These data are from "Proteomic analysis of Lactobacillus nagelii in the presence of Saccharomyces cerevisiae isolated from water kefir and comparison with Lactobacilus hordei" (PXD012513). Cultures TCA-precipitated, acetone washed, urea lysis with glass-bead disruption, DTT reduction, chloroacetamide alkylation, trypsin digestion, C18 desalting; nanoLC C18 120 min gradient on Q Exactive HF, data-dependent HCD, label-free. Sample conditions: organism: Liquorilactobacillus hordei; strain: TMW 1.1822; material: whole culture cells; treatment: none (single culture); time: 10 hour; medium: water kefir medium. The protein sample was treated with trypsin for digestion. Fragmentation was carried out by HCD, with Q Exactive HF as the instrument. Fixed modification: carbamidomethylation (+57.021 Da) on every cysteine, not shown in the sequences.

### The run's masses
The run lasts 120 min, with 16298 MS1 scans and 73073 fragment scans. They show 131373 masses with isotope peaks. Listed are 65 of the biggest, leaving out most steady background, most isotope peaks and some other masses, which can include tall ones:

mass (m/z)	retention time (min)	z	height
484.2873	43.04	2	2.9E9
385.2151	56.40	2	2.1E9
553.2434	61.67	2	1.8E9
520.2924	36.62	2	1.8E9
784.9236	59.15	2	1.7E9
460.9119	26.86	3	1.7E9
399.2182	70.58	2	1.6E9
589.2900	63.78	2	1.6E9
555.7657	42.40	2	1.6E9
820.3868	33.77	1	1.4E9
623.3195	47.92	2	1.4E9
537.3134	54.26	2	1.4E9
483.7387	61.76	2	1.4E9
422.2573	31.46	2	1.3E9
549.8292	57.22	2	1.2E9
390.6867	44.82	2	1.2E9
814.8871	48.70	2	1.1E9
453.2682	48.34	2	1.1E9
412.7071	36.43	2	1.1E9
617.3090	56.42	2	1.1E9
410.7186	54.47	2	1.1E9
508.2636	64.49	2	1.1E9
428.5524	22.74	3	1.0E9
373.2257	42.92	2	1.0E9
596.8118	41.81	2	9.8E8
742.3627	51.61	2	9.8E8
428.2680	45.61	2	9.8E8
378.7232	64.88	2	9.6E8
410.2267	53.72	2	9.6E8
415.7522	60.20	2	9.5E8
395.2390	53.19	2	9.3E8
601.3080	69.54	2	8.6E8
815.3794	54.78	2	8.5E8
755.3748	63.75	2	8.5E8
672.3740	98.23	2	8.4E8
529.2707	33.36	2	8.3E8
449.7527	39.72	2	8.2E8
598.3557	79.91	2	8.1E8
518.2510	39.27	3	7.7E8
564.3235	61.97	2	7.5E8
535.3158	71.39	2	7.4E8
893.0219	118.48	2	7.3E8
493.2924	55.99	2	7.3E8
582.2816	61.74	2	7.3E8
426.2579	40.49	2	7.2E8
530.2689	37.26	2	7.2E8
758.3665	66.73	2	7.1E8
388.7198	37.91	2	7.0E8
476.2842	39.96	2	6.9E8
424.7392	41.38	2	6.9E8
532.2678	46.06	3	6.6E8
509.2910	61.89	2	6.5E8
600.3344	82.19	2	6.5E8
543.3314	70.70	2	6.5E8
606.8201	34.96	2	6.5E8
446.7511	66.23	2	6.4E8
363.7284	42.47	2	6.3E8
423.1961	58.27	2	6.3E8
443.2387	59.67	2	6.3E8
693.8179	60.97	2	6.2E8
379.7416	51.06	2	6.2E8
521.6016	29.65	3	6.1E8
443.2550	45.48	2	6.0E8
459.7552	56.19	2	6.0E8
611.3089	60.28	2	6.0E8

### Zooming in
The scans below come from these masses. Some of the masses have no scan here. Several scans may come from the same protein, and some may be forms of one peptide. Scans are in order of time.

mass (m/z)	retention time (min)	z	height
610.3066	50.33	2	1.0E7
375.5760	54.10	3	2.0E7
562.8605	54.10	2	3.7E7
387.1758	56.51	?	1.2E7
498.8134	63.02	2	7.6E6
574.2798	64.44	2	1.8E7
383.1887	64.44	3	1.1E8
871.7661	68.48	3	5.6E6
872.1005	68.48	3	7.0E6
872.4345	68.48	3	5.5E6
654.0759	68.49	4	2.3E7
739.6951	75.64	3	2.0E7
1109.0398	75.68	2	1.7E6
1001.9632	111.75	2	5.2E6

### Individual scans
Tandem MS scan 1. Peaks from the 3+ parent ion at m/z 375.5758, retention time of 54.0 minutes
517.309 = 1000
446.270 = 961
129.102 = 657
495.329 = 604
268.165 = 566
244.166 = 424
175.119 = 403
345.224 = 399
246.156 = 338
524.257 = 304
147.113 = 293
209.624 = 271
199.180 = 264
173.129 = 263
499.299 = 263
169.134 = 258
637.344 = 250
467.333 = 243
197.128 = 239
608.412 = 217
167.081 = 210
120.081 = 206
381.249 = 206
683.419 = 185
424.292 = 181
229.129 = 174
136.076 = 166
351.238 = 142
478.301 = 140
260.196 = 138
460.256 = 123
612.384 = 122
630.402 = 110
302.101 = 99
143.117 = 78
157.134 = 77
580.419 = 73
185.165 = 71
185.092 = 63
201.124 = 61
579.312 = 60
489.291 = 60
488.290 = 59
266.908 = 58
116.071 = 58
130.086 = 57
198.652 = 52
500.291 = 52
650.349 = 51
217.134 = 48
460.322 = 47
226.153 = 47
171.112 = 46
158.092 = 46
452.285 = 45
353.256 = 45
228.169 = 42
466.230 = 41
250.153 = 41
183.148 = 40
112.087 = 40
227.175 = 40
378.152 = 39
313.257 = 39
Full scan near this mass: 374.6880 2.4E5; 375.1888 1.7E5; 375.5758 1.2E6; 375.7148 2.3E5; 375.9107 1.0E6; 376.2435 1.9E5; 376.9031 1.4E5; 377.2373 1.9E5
Fragment annotation: 175.119 -> y1 +R; 246.156 -> y2 +A; 345.224 -> y3 +V; 446.270 -> y4 +T; 517.309 -> y5 +A; 228.169 -> b2 +KV; 424.292 -> b4 +PV; 495.329 -> b5 +A; 608.412 -> b6 +L; 158.092 -> y1-NH3; 229.129 -> y2-NH3; 499.299 -> y5-H2O; 250.153 -> y5-H2O(2+); 612.384 -> y6-H2O; 683.419 -> y7-H2O; 478.301 -> b5-NH3; 467.333 -> a5; 580.419 -> a6; 143.117 -> internal VA-CO; 169.134 -> internal VP-CO; 171.112 -> internal VA; 173.129 -> internal TV-CO; 197.128 -> internal VP; 201.124 -> internal TV; 268.165 -> internal PVA; 381.249 -> internal PVAL; 452.285 -> internal PVALA; 112.087 -> imm(R-NH3)
ID: KVPVALATVAR
Confidence in the match: confident
From: FAD-dependent oxidoreductase (BSQ49_09185, A0A3S6QVU3, Liquorilactobacillus hordei)

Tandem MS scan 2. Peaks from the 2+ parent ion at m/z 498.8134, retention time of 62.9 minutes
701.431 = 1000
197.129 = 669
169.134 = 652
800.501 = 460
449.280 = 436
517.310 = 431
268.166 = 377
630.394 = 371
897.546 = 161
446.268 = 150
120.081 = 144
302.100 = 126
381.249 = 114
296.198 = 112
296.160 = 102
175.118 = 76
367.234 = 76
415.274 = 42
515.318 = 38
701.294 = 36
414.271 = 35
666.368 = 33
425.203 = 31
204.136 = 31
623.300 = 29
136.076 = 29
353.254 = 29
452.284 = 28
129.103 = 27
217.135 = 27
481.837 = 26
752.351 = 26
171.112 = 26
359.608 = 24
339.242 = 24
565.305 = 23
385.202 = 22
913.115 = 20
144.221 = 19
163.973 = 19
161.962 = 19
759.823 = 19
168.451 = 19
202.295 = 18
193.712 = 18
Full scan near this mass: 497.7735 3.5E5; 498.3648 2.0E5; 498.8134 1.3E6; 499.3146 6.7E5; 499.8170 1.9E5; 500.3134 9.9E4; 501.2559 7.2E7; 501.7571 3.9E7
Compared with scan 1, this peptide measures about 128.09 Da lighter. The peaks in common include that scan's y1, y4 and y5. Shifted by that mass: that scan's b4 to 296.198 (b3 here), b5 to 367.234 (b4 here).
Fragment annotation: 175.118 -> y1 +R; 446.268 -> y4 +TVA; 517.310 -> y5 +A; 630.394 -> y6 +L; 701.431 -> y7 +A; 800.501 -> y8 +V; 897.546 -> y9 +P; 449.280 -> y9(2+); 197.129 -> b2 +VP; 296.198 -> b3 +V; 367.234 -> b4 +A; 169.134 -> a2; 339.242 -> a4; 171.112 -> internal VA; 268.166 -> internal PVA; 381.249 -> internal PVAL; 452.284 -> internal PVALA
ID: VPVALATVAR
Confidence in the match: confident
From: FAD-dependent oxidoreductase (BSQ49_09185, A0A3S6QVU3, Liquorilactobacillus hordei)

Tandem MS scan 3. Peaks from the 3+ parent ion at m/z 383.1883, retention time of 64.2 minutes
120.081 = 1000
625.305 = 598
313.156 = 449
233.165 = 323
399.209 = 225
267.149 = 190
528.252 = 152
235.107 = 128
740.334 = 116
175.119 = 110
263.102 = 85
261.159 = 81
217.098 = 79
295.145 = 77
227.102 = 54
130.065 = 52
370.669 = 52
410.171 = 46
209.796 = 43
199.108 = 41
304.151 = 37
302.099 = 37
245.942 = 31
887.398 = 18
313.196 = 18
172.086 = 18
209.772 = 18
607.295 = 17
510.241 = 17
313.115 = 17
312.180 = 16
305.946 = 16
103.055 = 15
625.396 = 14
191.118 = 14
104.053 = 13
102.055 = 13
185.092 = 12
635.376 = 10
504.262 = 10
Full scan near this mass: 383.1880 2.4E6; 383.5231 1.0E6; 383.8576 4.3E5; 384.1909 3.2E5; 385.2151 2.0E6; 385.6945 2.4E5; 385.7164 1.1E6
Fragment annotation: 175.119 -> y1 +R; 312.180 -> y2 +H; 399.209 -> y3 +S; 528.252 -> y4 +E; 625.305 -> y5 +P; 313.156 -> y5(2+); 740.334 -> y6 +D; 370.669 -> y6(2+); 887.398 -> y7 +F; 261.159 -> b2 +LF; 510.241 -> y4-H2O; 607.295 -> y5-H2O; 304.151 -> y5-H2O(2+); 233.165 -> a2; 199.108 -> internal PE-CO; 227.102 -> internal PE; 235.107 -> internal FD-CO; 263.102 -> internal FD; 267.149 -> internal FF-CO; 295.145 -> internal FF; 410.171 -> internal FFD; 102.055 -> imm(E); 120.081 -> imm(F)
ID: LFFDPESHR
Confidence in the match: confident
From: FAD-dependent oxidoreductase (BSQ49_09185, A0A3S6QVU3, Liquorilactobacillus hordei)

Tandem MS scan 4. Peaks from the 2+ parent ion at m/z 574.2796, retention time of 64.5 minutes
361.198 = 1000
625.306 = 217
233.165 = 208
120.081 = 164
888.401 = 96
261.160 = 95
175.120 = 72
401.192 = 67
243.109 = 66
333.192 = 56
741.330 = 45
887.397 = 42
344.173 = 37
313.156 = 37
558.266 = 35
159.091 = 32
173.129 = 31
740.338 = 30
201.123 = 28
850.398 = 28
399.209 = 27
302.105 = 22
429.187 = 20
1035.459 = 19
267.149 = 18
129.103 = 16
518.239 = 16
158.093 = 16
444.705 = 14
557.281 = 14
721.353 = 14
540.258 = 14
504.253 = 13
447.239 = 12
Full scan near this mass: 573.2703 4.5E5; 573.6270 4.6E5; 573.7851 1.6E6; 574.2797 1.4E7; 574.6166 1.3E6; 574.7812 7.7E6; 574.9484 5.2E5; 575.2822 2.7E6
The same neutral mass as scan 3, in a different charge state and at about the same time. The peaks in common include scan 3's b2, y1, y3, y5, y5(2+), y6 and y7.
Fragment annotation: 175.120 -> y1 +R; 399.209 -> y3 +SH; 625.306 -> y5 +PE; 313.156 -> y5(2+); 740.338 -> y6 +D; 887.397 -> y7 +F; 261.160 -> b2 +LF; 158.093 -> y1-NH3; 233.165 -> a2; 120.081 -> imm(F)
ID: LFFDPESHR
Confidence in the match: confident
From: FAD-dependent oxidoreductase (BSQ49_09185, A0A3S6QVU3, Liquorilactobacillus hordei)

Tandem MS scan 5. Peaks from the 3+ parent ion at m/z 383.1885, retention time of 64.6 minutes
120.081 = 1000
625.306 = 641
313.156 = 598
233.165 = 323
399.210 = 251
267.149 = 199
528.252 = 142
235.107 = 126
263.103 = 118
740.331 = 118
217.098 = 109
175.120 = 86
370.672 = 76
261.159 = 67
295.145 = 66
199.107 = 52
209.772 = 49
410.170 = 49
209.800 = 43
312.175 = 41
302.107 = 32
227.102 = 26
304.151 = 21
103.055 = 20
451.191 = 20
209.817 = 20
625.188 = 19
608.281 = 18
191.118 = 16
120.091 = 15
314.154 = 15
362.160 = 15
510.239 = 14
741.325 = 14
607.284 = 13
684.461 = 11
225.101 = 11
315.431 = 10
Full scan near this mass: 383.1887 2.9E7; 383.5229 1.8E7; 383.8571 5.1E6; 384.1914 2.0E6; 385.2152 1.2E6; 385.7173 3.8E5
Same precursor as scan 3 and at about the same time. The peaks in common include scan 3's y1, y2, y3, y4, y5, y5(2+), y6 and y6(2+).
Fragment annotation: 175.120 -> y1 +R; 312.175 -> y2 +H; 399.210 -> y3 +S; 528.252 -> y4 +E; 625.306 -> y5 +P; 313.156 -> y5(2+); 740.331 -> y6 +D; 370.672 -> y6(2+); 261.159 -> b2 +LF; 510.239 -> y4-H2O; 608.281 -> y5-NH3; 304.151 -> y5-H2O(2+); 362.160 -> y6-NH3(2+); 233.165 -> a2; 199.107 -> internal PE-CO; 227.102 -> internal PE; 235.107 -> internal FD-CO; 263.103 -> internal FD; 267.149 -> internal FF-CO; 295.145 -> internal FF; 410.170 -> internal FFD; 451.191 -> internal PESH; 120.081 -> imm(F)
ID: LFFDPESHR
Confidence in the match: confident
From: FAD-dependent oxidoreductase (BSQ49_09185, A0A3S6QVU3, Liquorilactobacillus hordei)

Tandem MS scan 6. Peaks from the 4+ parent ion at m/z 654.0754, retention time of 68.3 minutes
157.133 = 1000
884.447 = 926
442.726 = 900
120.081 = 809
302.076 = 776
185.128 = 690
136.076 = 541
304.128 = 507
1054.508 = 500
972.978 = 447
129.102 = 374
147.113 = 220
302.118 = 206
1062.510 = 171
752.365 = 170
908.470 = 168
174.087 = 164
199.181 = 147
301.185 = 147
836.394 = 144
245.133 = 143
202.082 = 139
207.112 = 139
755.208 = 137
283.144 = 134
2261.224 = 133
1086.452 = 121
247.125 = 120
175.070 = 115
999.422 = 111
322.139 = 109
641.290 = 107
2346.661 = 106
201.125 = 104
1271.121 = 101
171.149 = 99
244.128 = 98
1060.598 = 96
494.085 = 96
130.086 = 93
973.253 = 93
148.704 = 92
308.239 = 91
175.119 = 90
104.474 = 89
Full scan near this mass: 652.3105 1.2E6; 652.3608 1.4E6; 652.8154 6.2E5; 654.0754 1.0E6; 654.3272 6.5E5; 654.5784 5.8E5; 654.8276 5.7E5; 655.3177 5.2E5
Fragment annotation: 147.113 -> y1 +K; 884.447 -> y8; 442.726 -> y8(2+); 908.470 -> y16(2+); 972.978 -> y17(2+) +E; 1054.508 -> y18(2+) +Y; 752.365 -> y19(3+) +F; 185.128 -> b2 +IA; 129.102 -> y1-H2O; 130.086 -> y1-NH3; 157.133 -> a2; 175.070 -> internal SS; 244.128 -> internal DK; 304.128 -> internal SSF-H2O; 322.139 -> internal SSF; 641.290 -> internal PEDKGN; 120.081 -> imm(F); 136.076 -> imm(Y)
ID: IASSFYEDTLRPSYVPEDKGNPK
Confidence in the match: fairly confident
From: FAD-dependent oxidoreductase (BSQ49_09185, A0A3S6QVU3, Liquorilactobacillus hordei)

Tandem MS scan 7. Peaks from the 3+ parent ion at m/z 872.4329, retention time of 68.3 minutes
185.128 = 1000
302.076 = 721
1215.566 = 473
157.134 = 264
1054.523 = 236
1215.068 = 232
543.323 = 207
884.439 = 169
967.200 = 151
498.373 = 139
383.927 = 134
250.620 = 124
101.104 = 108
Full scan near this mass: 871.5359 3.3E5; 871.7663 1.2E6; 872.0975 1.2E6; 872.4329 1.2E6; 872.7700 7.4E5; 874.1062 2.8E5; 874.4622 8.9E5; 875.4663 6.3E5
Fragment annotation: 543.323 -> y5; 884.439 -> y8 +PED; 1054.523 -> y18(2+); 1215.068 -> y21(2+) +SSF; 185.128 -> b2 +IA; 157.134 -> a2; 1215.566 -> y21(2+)+i
ID: IASSFYEDTLRPSYVPEDKGNPK via the M+2 peak
Confidence in the match: tentative
From: FAD-dependent oxidoreductase (BSQ49_09185, A0A3S6QVU3, Liquorilactobacillus hordei), if the peptide is right

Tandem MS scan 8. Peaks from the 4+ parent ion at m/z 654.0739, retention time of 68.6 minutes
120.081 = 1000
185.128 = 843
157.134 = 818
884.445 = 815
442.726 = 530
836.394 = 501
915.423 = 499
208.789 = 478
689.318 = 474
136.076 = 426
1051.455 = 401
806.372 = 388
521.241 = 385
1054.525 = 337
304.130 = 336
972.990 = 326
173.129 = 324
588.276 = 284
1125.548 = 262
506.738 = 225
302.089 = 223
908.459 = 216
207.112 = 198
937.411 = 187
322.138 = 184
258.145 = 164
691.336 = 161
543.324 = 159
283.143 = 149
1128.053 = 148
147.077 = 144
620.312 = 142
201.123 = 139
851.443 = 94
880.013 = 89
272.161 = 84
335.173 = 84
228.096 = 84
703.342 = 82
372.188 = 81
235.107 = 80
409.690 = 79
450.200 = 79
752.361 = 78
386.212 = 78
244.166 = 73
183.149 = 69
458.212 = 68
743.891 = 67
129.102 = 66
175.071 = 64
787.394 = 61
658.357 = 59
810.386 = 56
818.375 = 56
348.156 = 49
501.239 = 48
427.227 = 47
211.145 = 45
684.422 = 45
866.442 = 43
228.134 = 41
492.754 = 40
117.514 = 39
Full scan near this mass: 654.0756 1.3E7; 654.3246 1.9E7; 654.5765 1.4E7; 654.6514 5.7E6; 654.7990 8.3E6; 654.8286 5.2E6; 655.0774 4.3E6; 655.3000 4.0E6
The same precursor as scan 6 and at about the same time. Shared peaks include scan 6's b2, y8, y8(2+), y16(2+), y17(2+), y18(2+) and y19(3+).
Fragment annotation: 244.166 -> y2 +PK; 543.324 -> y5 +KGN; 658.357 -> y6 +D; 787.394 -> y7 +E; 884.445 -> y8 +P; 442.726 -> y8(2+); 743.891 -> y13(2+); 908.459 -> y16(2+) +DTL; 972.990 -> y17(2+) +E; 1054.525 -> y18(2+) +Y; 703.342 -> y18(3+); 1128.053 -> y19(2+) +F; 752.361 -> y19(3+); 810.386 -> y21(3+) +SS; 185.128 -> b2 +IA; 272.161 -> b3 +S; 129.102 -> y1-H2O; 866.442 -> y8-H2O; 157.134 -> a2; 147.077 -> internal SS-CO; 175.071 -> internal SS; 207.112 -> internal SF-CO; 235.107 -> internal SF; 304.130 -> internal SSF-H2O; 322.138 -> internal SSF; 348.156 -> internal PSY; 120.081 -> imm(F); 136.076 -> imm(Y)
ID: IASSFYEDTLRPSYVPEDKGNPK
Confidence in the match: confident
From: FAD-dependent oxidoreductase (BSQ49_09185, A0A3S6QVU3, Liquorilactobacillus hordei)
Probable co-eluting peptide: SGINMDAVGEMGK, 2+, precursor 654.80. Ions: 258.145 -> b3; 335.173 -> y3; 372.188 -> b4; 521.241 -> y5; 620.312 -> y6; 806.372 -> y8; 937.411 -> y9; 1051.455 -> y10

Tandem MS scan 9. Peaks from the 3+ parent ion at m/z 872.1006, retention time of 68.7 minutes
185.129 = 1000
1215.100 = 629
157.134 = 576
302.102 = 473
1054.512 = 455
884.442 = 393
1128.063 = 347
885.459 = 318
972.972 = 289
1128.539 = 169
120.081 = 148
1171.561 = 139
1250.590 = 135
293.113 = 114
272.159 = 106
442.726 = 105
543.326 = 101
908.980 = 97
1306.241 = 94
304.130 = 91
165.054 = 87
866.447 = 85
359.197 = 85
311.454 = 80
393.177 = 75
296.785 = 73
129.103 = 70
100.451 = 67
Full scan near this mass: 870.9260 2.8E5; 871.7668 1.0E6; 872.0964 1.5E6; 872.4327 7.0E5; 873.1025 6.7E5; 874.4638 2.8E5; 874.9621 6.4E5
Fragment annotation: 543.326 -> y5; 884.442 -> y8 +PED; 442.726 -> y8(2+); 972.972 -> y17(2+); 1054.512 -> y18(2+) +Y; 1128.063 -> y19(2+) +F; 1171.561 -> y20(2+) +S; 1215.100 -> y21(2+) +S; 1250.590 -> y22(2+) +A; 185.129 -> b2 +IA; 272.159 -> b3 +S; 359.197 -> b4 +S; 1128.539 -> b20(2+); 129.103 -> y1-H2O; 866.447 -> y8-H2O; 157.134 -> a2; 293.113 -> internal YE; 393.177 -> internal ASSF; 120.081 -> imm(F)
ID: IASSFYEDTLRPSYVPEDKGNPK via the M+1 peak
Confidence in the match: fairly confident
From: FAD-dependent oxidoreductase (BSQ49_09185, A0A3S6QVU3, Liquorilactobacillus hordei)

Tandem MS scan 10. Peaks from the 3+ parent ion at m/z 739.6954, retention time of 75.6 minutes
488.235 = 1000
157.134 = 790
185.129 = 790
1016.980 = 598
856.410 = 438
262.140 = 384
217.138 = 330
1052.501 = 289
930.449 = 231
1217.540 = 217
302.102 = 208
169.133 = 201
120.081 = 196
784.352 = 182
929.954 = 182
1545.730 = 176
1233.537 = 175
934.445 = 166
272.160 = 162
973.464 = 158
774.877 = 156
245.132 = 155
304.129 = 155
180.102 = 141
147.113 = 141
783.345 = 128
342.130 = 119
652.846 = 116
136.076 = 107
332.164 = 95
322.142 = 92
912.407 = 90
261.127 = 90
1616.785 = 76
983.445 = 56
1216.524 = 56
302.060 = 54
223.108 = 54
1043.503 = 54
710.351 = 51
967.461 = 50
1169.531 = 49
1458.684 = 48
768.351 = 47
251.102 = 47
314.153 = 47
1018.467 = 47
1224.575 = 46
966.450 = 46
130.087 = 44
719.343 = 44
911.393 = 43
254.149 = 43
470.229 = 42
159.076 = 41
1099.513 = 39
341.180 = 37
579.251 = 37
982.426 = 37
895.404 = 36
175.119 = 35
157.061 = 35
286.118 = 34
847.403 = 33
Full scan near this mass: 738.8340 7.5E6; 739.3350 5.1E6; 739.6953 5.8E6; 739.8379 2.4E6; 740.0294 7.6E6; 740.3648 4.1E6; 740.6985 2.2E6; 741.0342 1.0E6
Relative to scan 8, the neutral mass is about 396.20 Da lighter. Shared peaks include that scan's b2 and b3. Moved by the same mass, divided by the ion's charge: that scan's y8 to 488.235 (y4 here), y16(2+) to 710.351 (y12(2+) here), y17(2+) to 774.877 (y13(2+) here), y18(2+) to 856.410 (y14(2+) here), y19(2+) to 929.954 (y15(2+) here).
Fragment annotation: 147.113 -> y1 +K; 262.140 -> y2 +D; 488.235 -> y4 +PE; 934.445 -> y8; 652.846 -> y11(2+) +TLR; 710.351 -> y12(2+) +D; 774.877 -> y13(2+) +E; 856.410 -> y14(2+) +Y; 929.954 -> y15(2+) +F; 973.464 -> y16(2+) +S; 1016.980 -> y17(2+) +S; 1052.501 -> y18(2+) +A; 185.129 -> b2 +IA; 272.160 -> b3 +S; 130.087 -> y1-NH3; 470.229 -> y4-H2O; 847.403 -> y14-H2O(2+); 1043.503 -> y18-H2O(2+); 254.149 -> b3-H2O; 341.180 -> b4-H2O; 157.134 -> a2; 159.076 -> internal AS; 223.108 -> internal SY-CO; 251.102 -> internal SY; 304.129 -> internal SSF-H2O; 322.142 -> internal SSF; 342.130 -> internal PED; 120.081 -> imm(F); 136.076 -> imm(Y); 930.449 -> y15(2+)+i
ID: IASSFYEDTLRPSYVPEDK
Confidence in the match: confident
From: FAD-dependent oxidoreductase (BSQ49_09185, A0A3S6QVU3, Liquorilactobacillus hordei)

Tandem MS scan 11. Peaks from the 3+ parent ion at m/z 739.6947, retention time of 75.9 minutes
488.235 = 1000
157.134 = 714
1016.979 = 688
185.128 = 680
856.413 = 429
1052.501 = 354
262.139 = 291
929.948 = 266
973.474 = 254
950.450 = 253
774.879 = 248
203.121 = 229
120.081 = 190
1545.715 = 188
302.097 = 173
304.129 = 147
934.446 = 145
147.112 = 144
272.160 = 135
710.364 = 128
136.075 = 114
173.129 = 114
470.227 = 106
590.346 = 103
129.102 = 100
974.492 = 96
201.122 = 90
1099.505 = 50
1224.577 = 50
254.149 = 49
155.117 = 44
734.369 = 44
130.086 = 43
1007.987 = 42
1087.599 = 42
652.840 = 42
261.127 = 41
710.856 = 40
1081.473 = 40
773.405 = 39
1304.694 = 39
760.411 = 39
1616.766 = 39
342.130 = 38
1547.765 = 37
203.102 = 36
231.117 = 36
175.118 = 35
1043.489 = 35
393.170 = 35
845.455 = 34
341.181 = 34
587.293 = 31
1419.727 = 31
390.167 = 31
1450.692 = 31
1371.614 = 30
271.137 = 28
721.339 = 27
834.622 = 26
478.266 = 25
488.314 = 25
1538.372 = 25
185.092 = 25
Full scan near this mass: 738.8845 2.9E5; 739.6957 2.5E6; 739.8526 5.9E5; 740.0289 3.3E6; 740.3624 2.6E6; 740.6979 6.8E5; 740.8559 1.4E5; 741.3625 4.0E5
Same precursor as scan 10 and at about the same time. The peaks in common include that scan's y11(2+), y12(2+), y13(2+), y14(2+), y15(2+), y16(2+), y17(2+) and y18(2+).
Fragment annotation: 147.112 -> y1 +K; 262.139 -> y2 +D; 488.235 -> y4 +PE; 587.293 -> y5 +V; 934.446 -> y8 +PSY; 1304.694 -> y11 +TLR; 652.840 -> y11(2+); 1419.727 -> y12 +D; 710.364 -> y12(2+); 774.879 -> y13(2+) +E; 856.413 -> y14(2+) +Y; 929.948 -> y15(2+) +F; 973.474 -> y16(2+) +S; 1016.979 -> y17(2+) +S; 1052.501 -> y18(2+) +A; 185.128 -> b2 +IA; 272.160 -> b3 +S; 734.369 -> b13(2+); 129.102 -> y1-H2O; 130.086 -> y1-NH3; 470.227 -> y4-H2O; 1007.987 -> y17-H2O(2+); 1043.489 -> y18-H2O(2+); 254.149 -> b3-H2O; 341.181 -> b4-H2O; 1450.692 -> b13-NH3; 157.134 -> a2; 185.092 -> internal PS; 342.130 -> internal PED; 120.081 -> imm(F); 136.075 -> imm(Y)
ID: IASSFYEDTLRPSYVPEDK
Confidence in the match: confident
From: FAD-dependent oxidoreductase (BSQ49_09185, A0A3S6QVU3, Liquorilactobacillus hordei)

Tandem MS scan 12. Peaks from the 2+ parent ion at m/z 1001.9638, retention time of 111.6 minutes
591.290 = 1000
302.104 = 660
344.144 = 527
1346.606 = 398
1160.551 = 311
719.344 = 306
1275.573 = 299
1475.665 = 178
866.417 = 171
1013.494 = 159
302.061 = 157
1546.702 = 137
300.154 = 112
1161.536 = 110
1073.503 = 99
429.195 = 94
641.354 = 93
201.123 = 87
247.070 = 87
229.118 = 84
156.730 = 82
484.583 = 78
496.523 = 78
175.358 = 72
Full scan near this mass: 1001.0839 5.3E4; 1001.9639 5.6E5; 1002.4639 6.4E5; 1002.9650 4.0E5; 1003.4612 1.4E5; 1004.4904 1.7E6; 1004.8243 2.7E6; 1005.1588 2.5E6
Fragment annotation: 591.290 -> y5; 719.344 -> y6 +Q; 866.417 -> y7 +F; 1013.494 -> y8 +F; 1160.551 -> y9 +F; 1275.573 -> y10 +D; 1346.606 -> y11 +A; 1475.665 -> y12 +E; 1546.702 -> y13 +A; 229.118 -> b2 +VE; 344.144 -> b3 +D; 201.123 -> a2; 300.154 -> internal DLA
ID: VEDLAEADFFFQPGFDR
Confidence in the match: confident
From: FAD-dependent oxidoreductase (BSQ49_09185, A0A3S6QVU3, Liquorilactobacillus hordei)

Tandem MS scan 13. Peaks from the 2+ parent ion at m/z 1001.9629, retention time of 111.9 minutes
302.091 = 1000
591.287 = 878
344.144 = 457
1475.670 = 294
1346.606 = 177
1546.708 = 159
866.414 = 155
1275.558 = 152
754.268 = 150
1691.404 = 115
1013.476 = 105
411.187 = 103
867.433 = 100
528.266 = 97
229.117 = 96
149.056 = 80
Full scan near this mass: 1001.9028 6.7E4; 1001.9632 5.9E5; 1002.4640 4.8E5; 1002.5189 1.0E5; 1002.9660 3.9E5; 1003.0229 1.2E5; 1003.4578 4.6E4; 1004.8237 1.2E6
Same precursor as scan 12 and at about the same time. Recurring here: that scan's b3, y5, y7, y8, y10, y11, y12 and y13.
Fragment annotation: 591.287 -> y5; 866.414 -> y7 +FQ; 1013.476 -> y8 +F; 1275.558 -> y10 +DF; 1346.606 -> y11 +A; 1475.670 -> y12 +E; 1546.708 -> y13 +A; 229.117 -> b2 +VE; 344.144 -> b3 +D; 528.266 -> b5 +LA
ID: VEDLAEADFFFQPGFDR
Confidence in the match: confident
From: FAD-dependent oxidoreductase (BSQ49_09185, A0A3S6QVU3, Liquorilactobacillus hordei)

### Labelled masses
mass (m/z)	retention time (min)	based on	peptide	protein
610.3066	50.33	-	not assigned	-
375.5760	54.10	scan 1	KVPVALATVAR	FAD-dependent oxidoreductase (A0A3S6QVU3)
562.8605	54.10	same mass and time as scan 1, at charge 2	KVPVALATVAR	FAD-dependent oxidoreductase (A0A3S6QVU3)
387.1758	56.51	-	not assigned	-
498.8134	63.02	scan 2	VPVALATVAR	FAD-dependent oxidoreductase (A0A3S6QVU3)
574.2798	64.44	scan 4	LFFDPESHR	FAD-dependent oxidoreductase (A0A3S6QVU3)
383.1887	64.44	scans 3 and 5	LFFDPESHR	FAD-dependent oxidoreductase (A0A3S6QVU3)
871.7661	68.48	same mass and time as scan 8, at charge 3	IASSFYEDTLRPSYVPEDKGNPK	FAD-dependent oxidoreductase (A0A3S6QVU3)
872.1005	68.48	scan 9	IASSFYEDTLRPSYVPEDKGNPK via the M+1 peak	FAD-dependent oxidoreductase (A0A3S6QVU3)
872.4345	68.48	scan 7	IASSFYEDTLRPSYVPEDKGNPK via the M+2 peak (uncertain)	FAD-dependent oxidoreductase (A0A3S6QVU3), if the peptide is right
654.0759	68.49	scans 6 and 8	IASSFYEDTLRPSYVPEDKGNPK	FAD-dependent oxidoreductase (A0A3S6QVU3)
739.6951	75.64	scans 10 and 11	IASSFYEDTLRPSYVPEDK	FAD-dependent oxidoreductase (A0A3S6QVU3)
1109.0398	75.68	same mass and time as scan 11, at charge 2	IASSFYEDTLRPSYVPEDK	FAD-dependent oxidoreductase (A0A3S6QVU3)
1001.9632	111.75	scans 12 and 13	VEDLAEADFFFQPGFDR	FAD-dependent oxidoreductase (A0A3S6QVU3)

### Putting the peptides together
- Scans 1, 2, 3, 4, 5, 6, 8, 9, 10, 11, 12 and 13: 6 peptides of FAD-dependent oxidoreductase (BSQ49_09185, A0A3S6QVU3, Liquorilactobacillus hordei). These scans cover residues 308-318, 370-392, 397-405 and 434-450 of its 471 residues. Scan 7 may belong here too.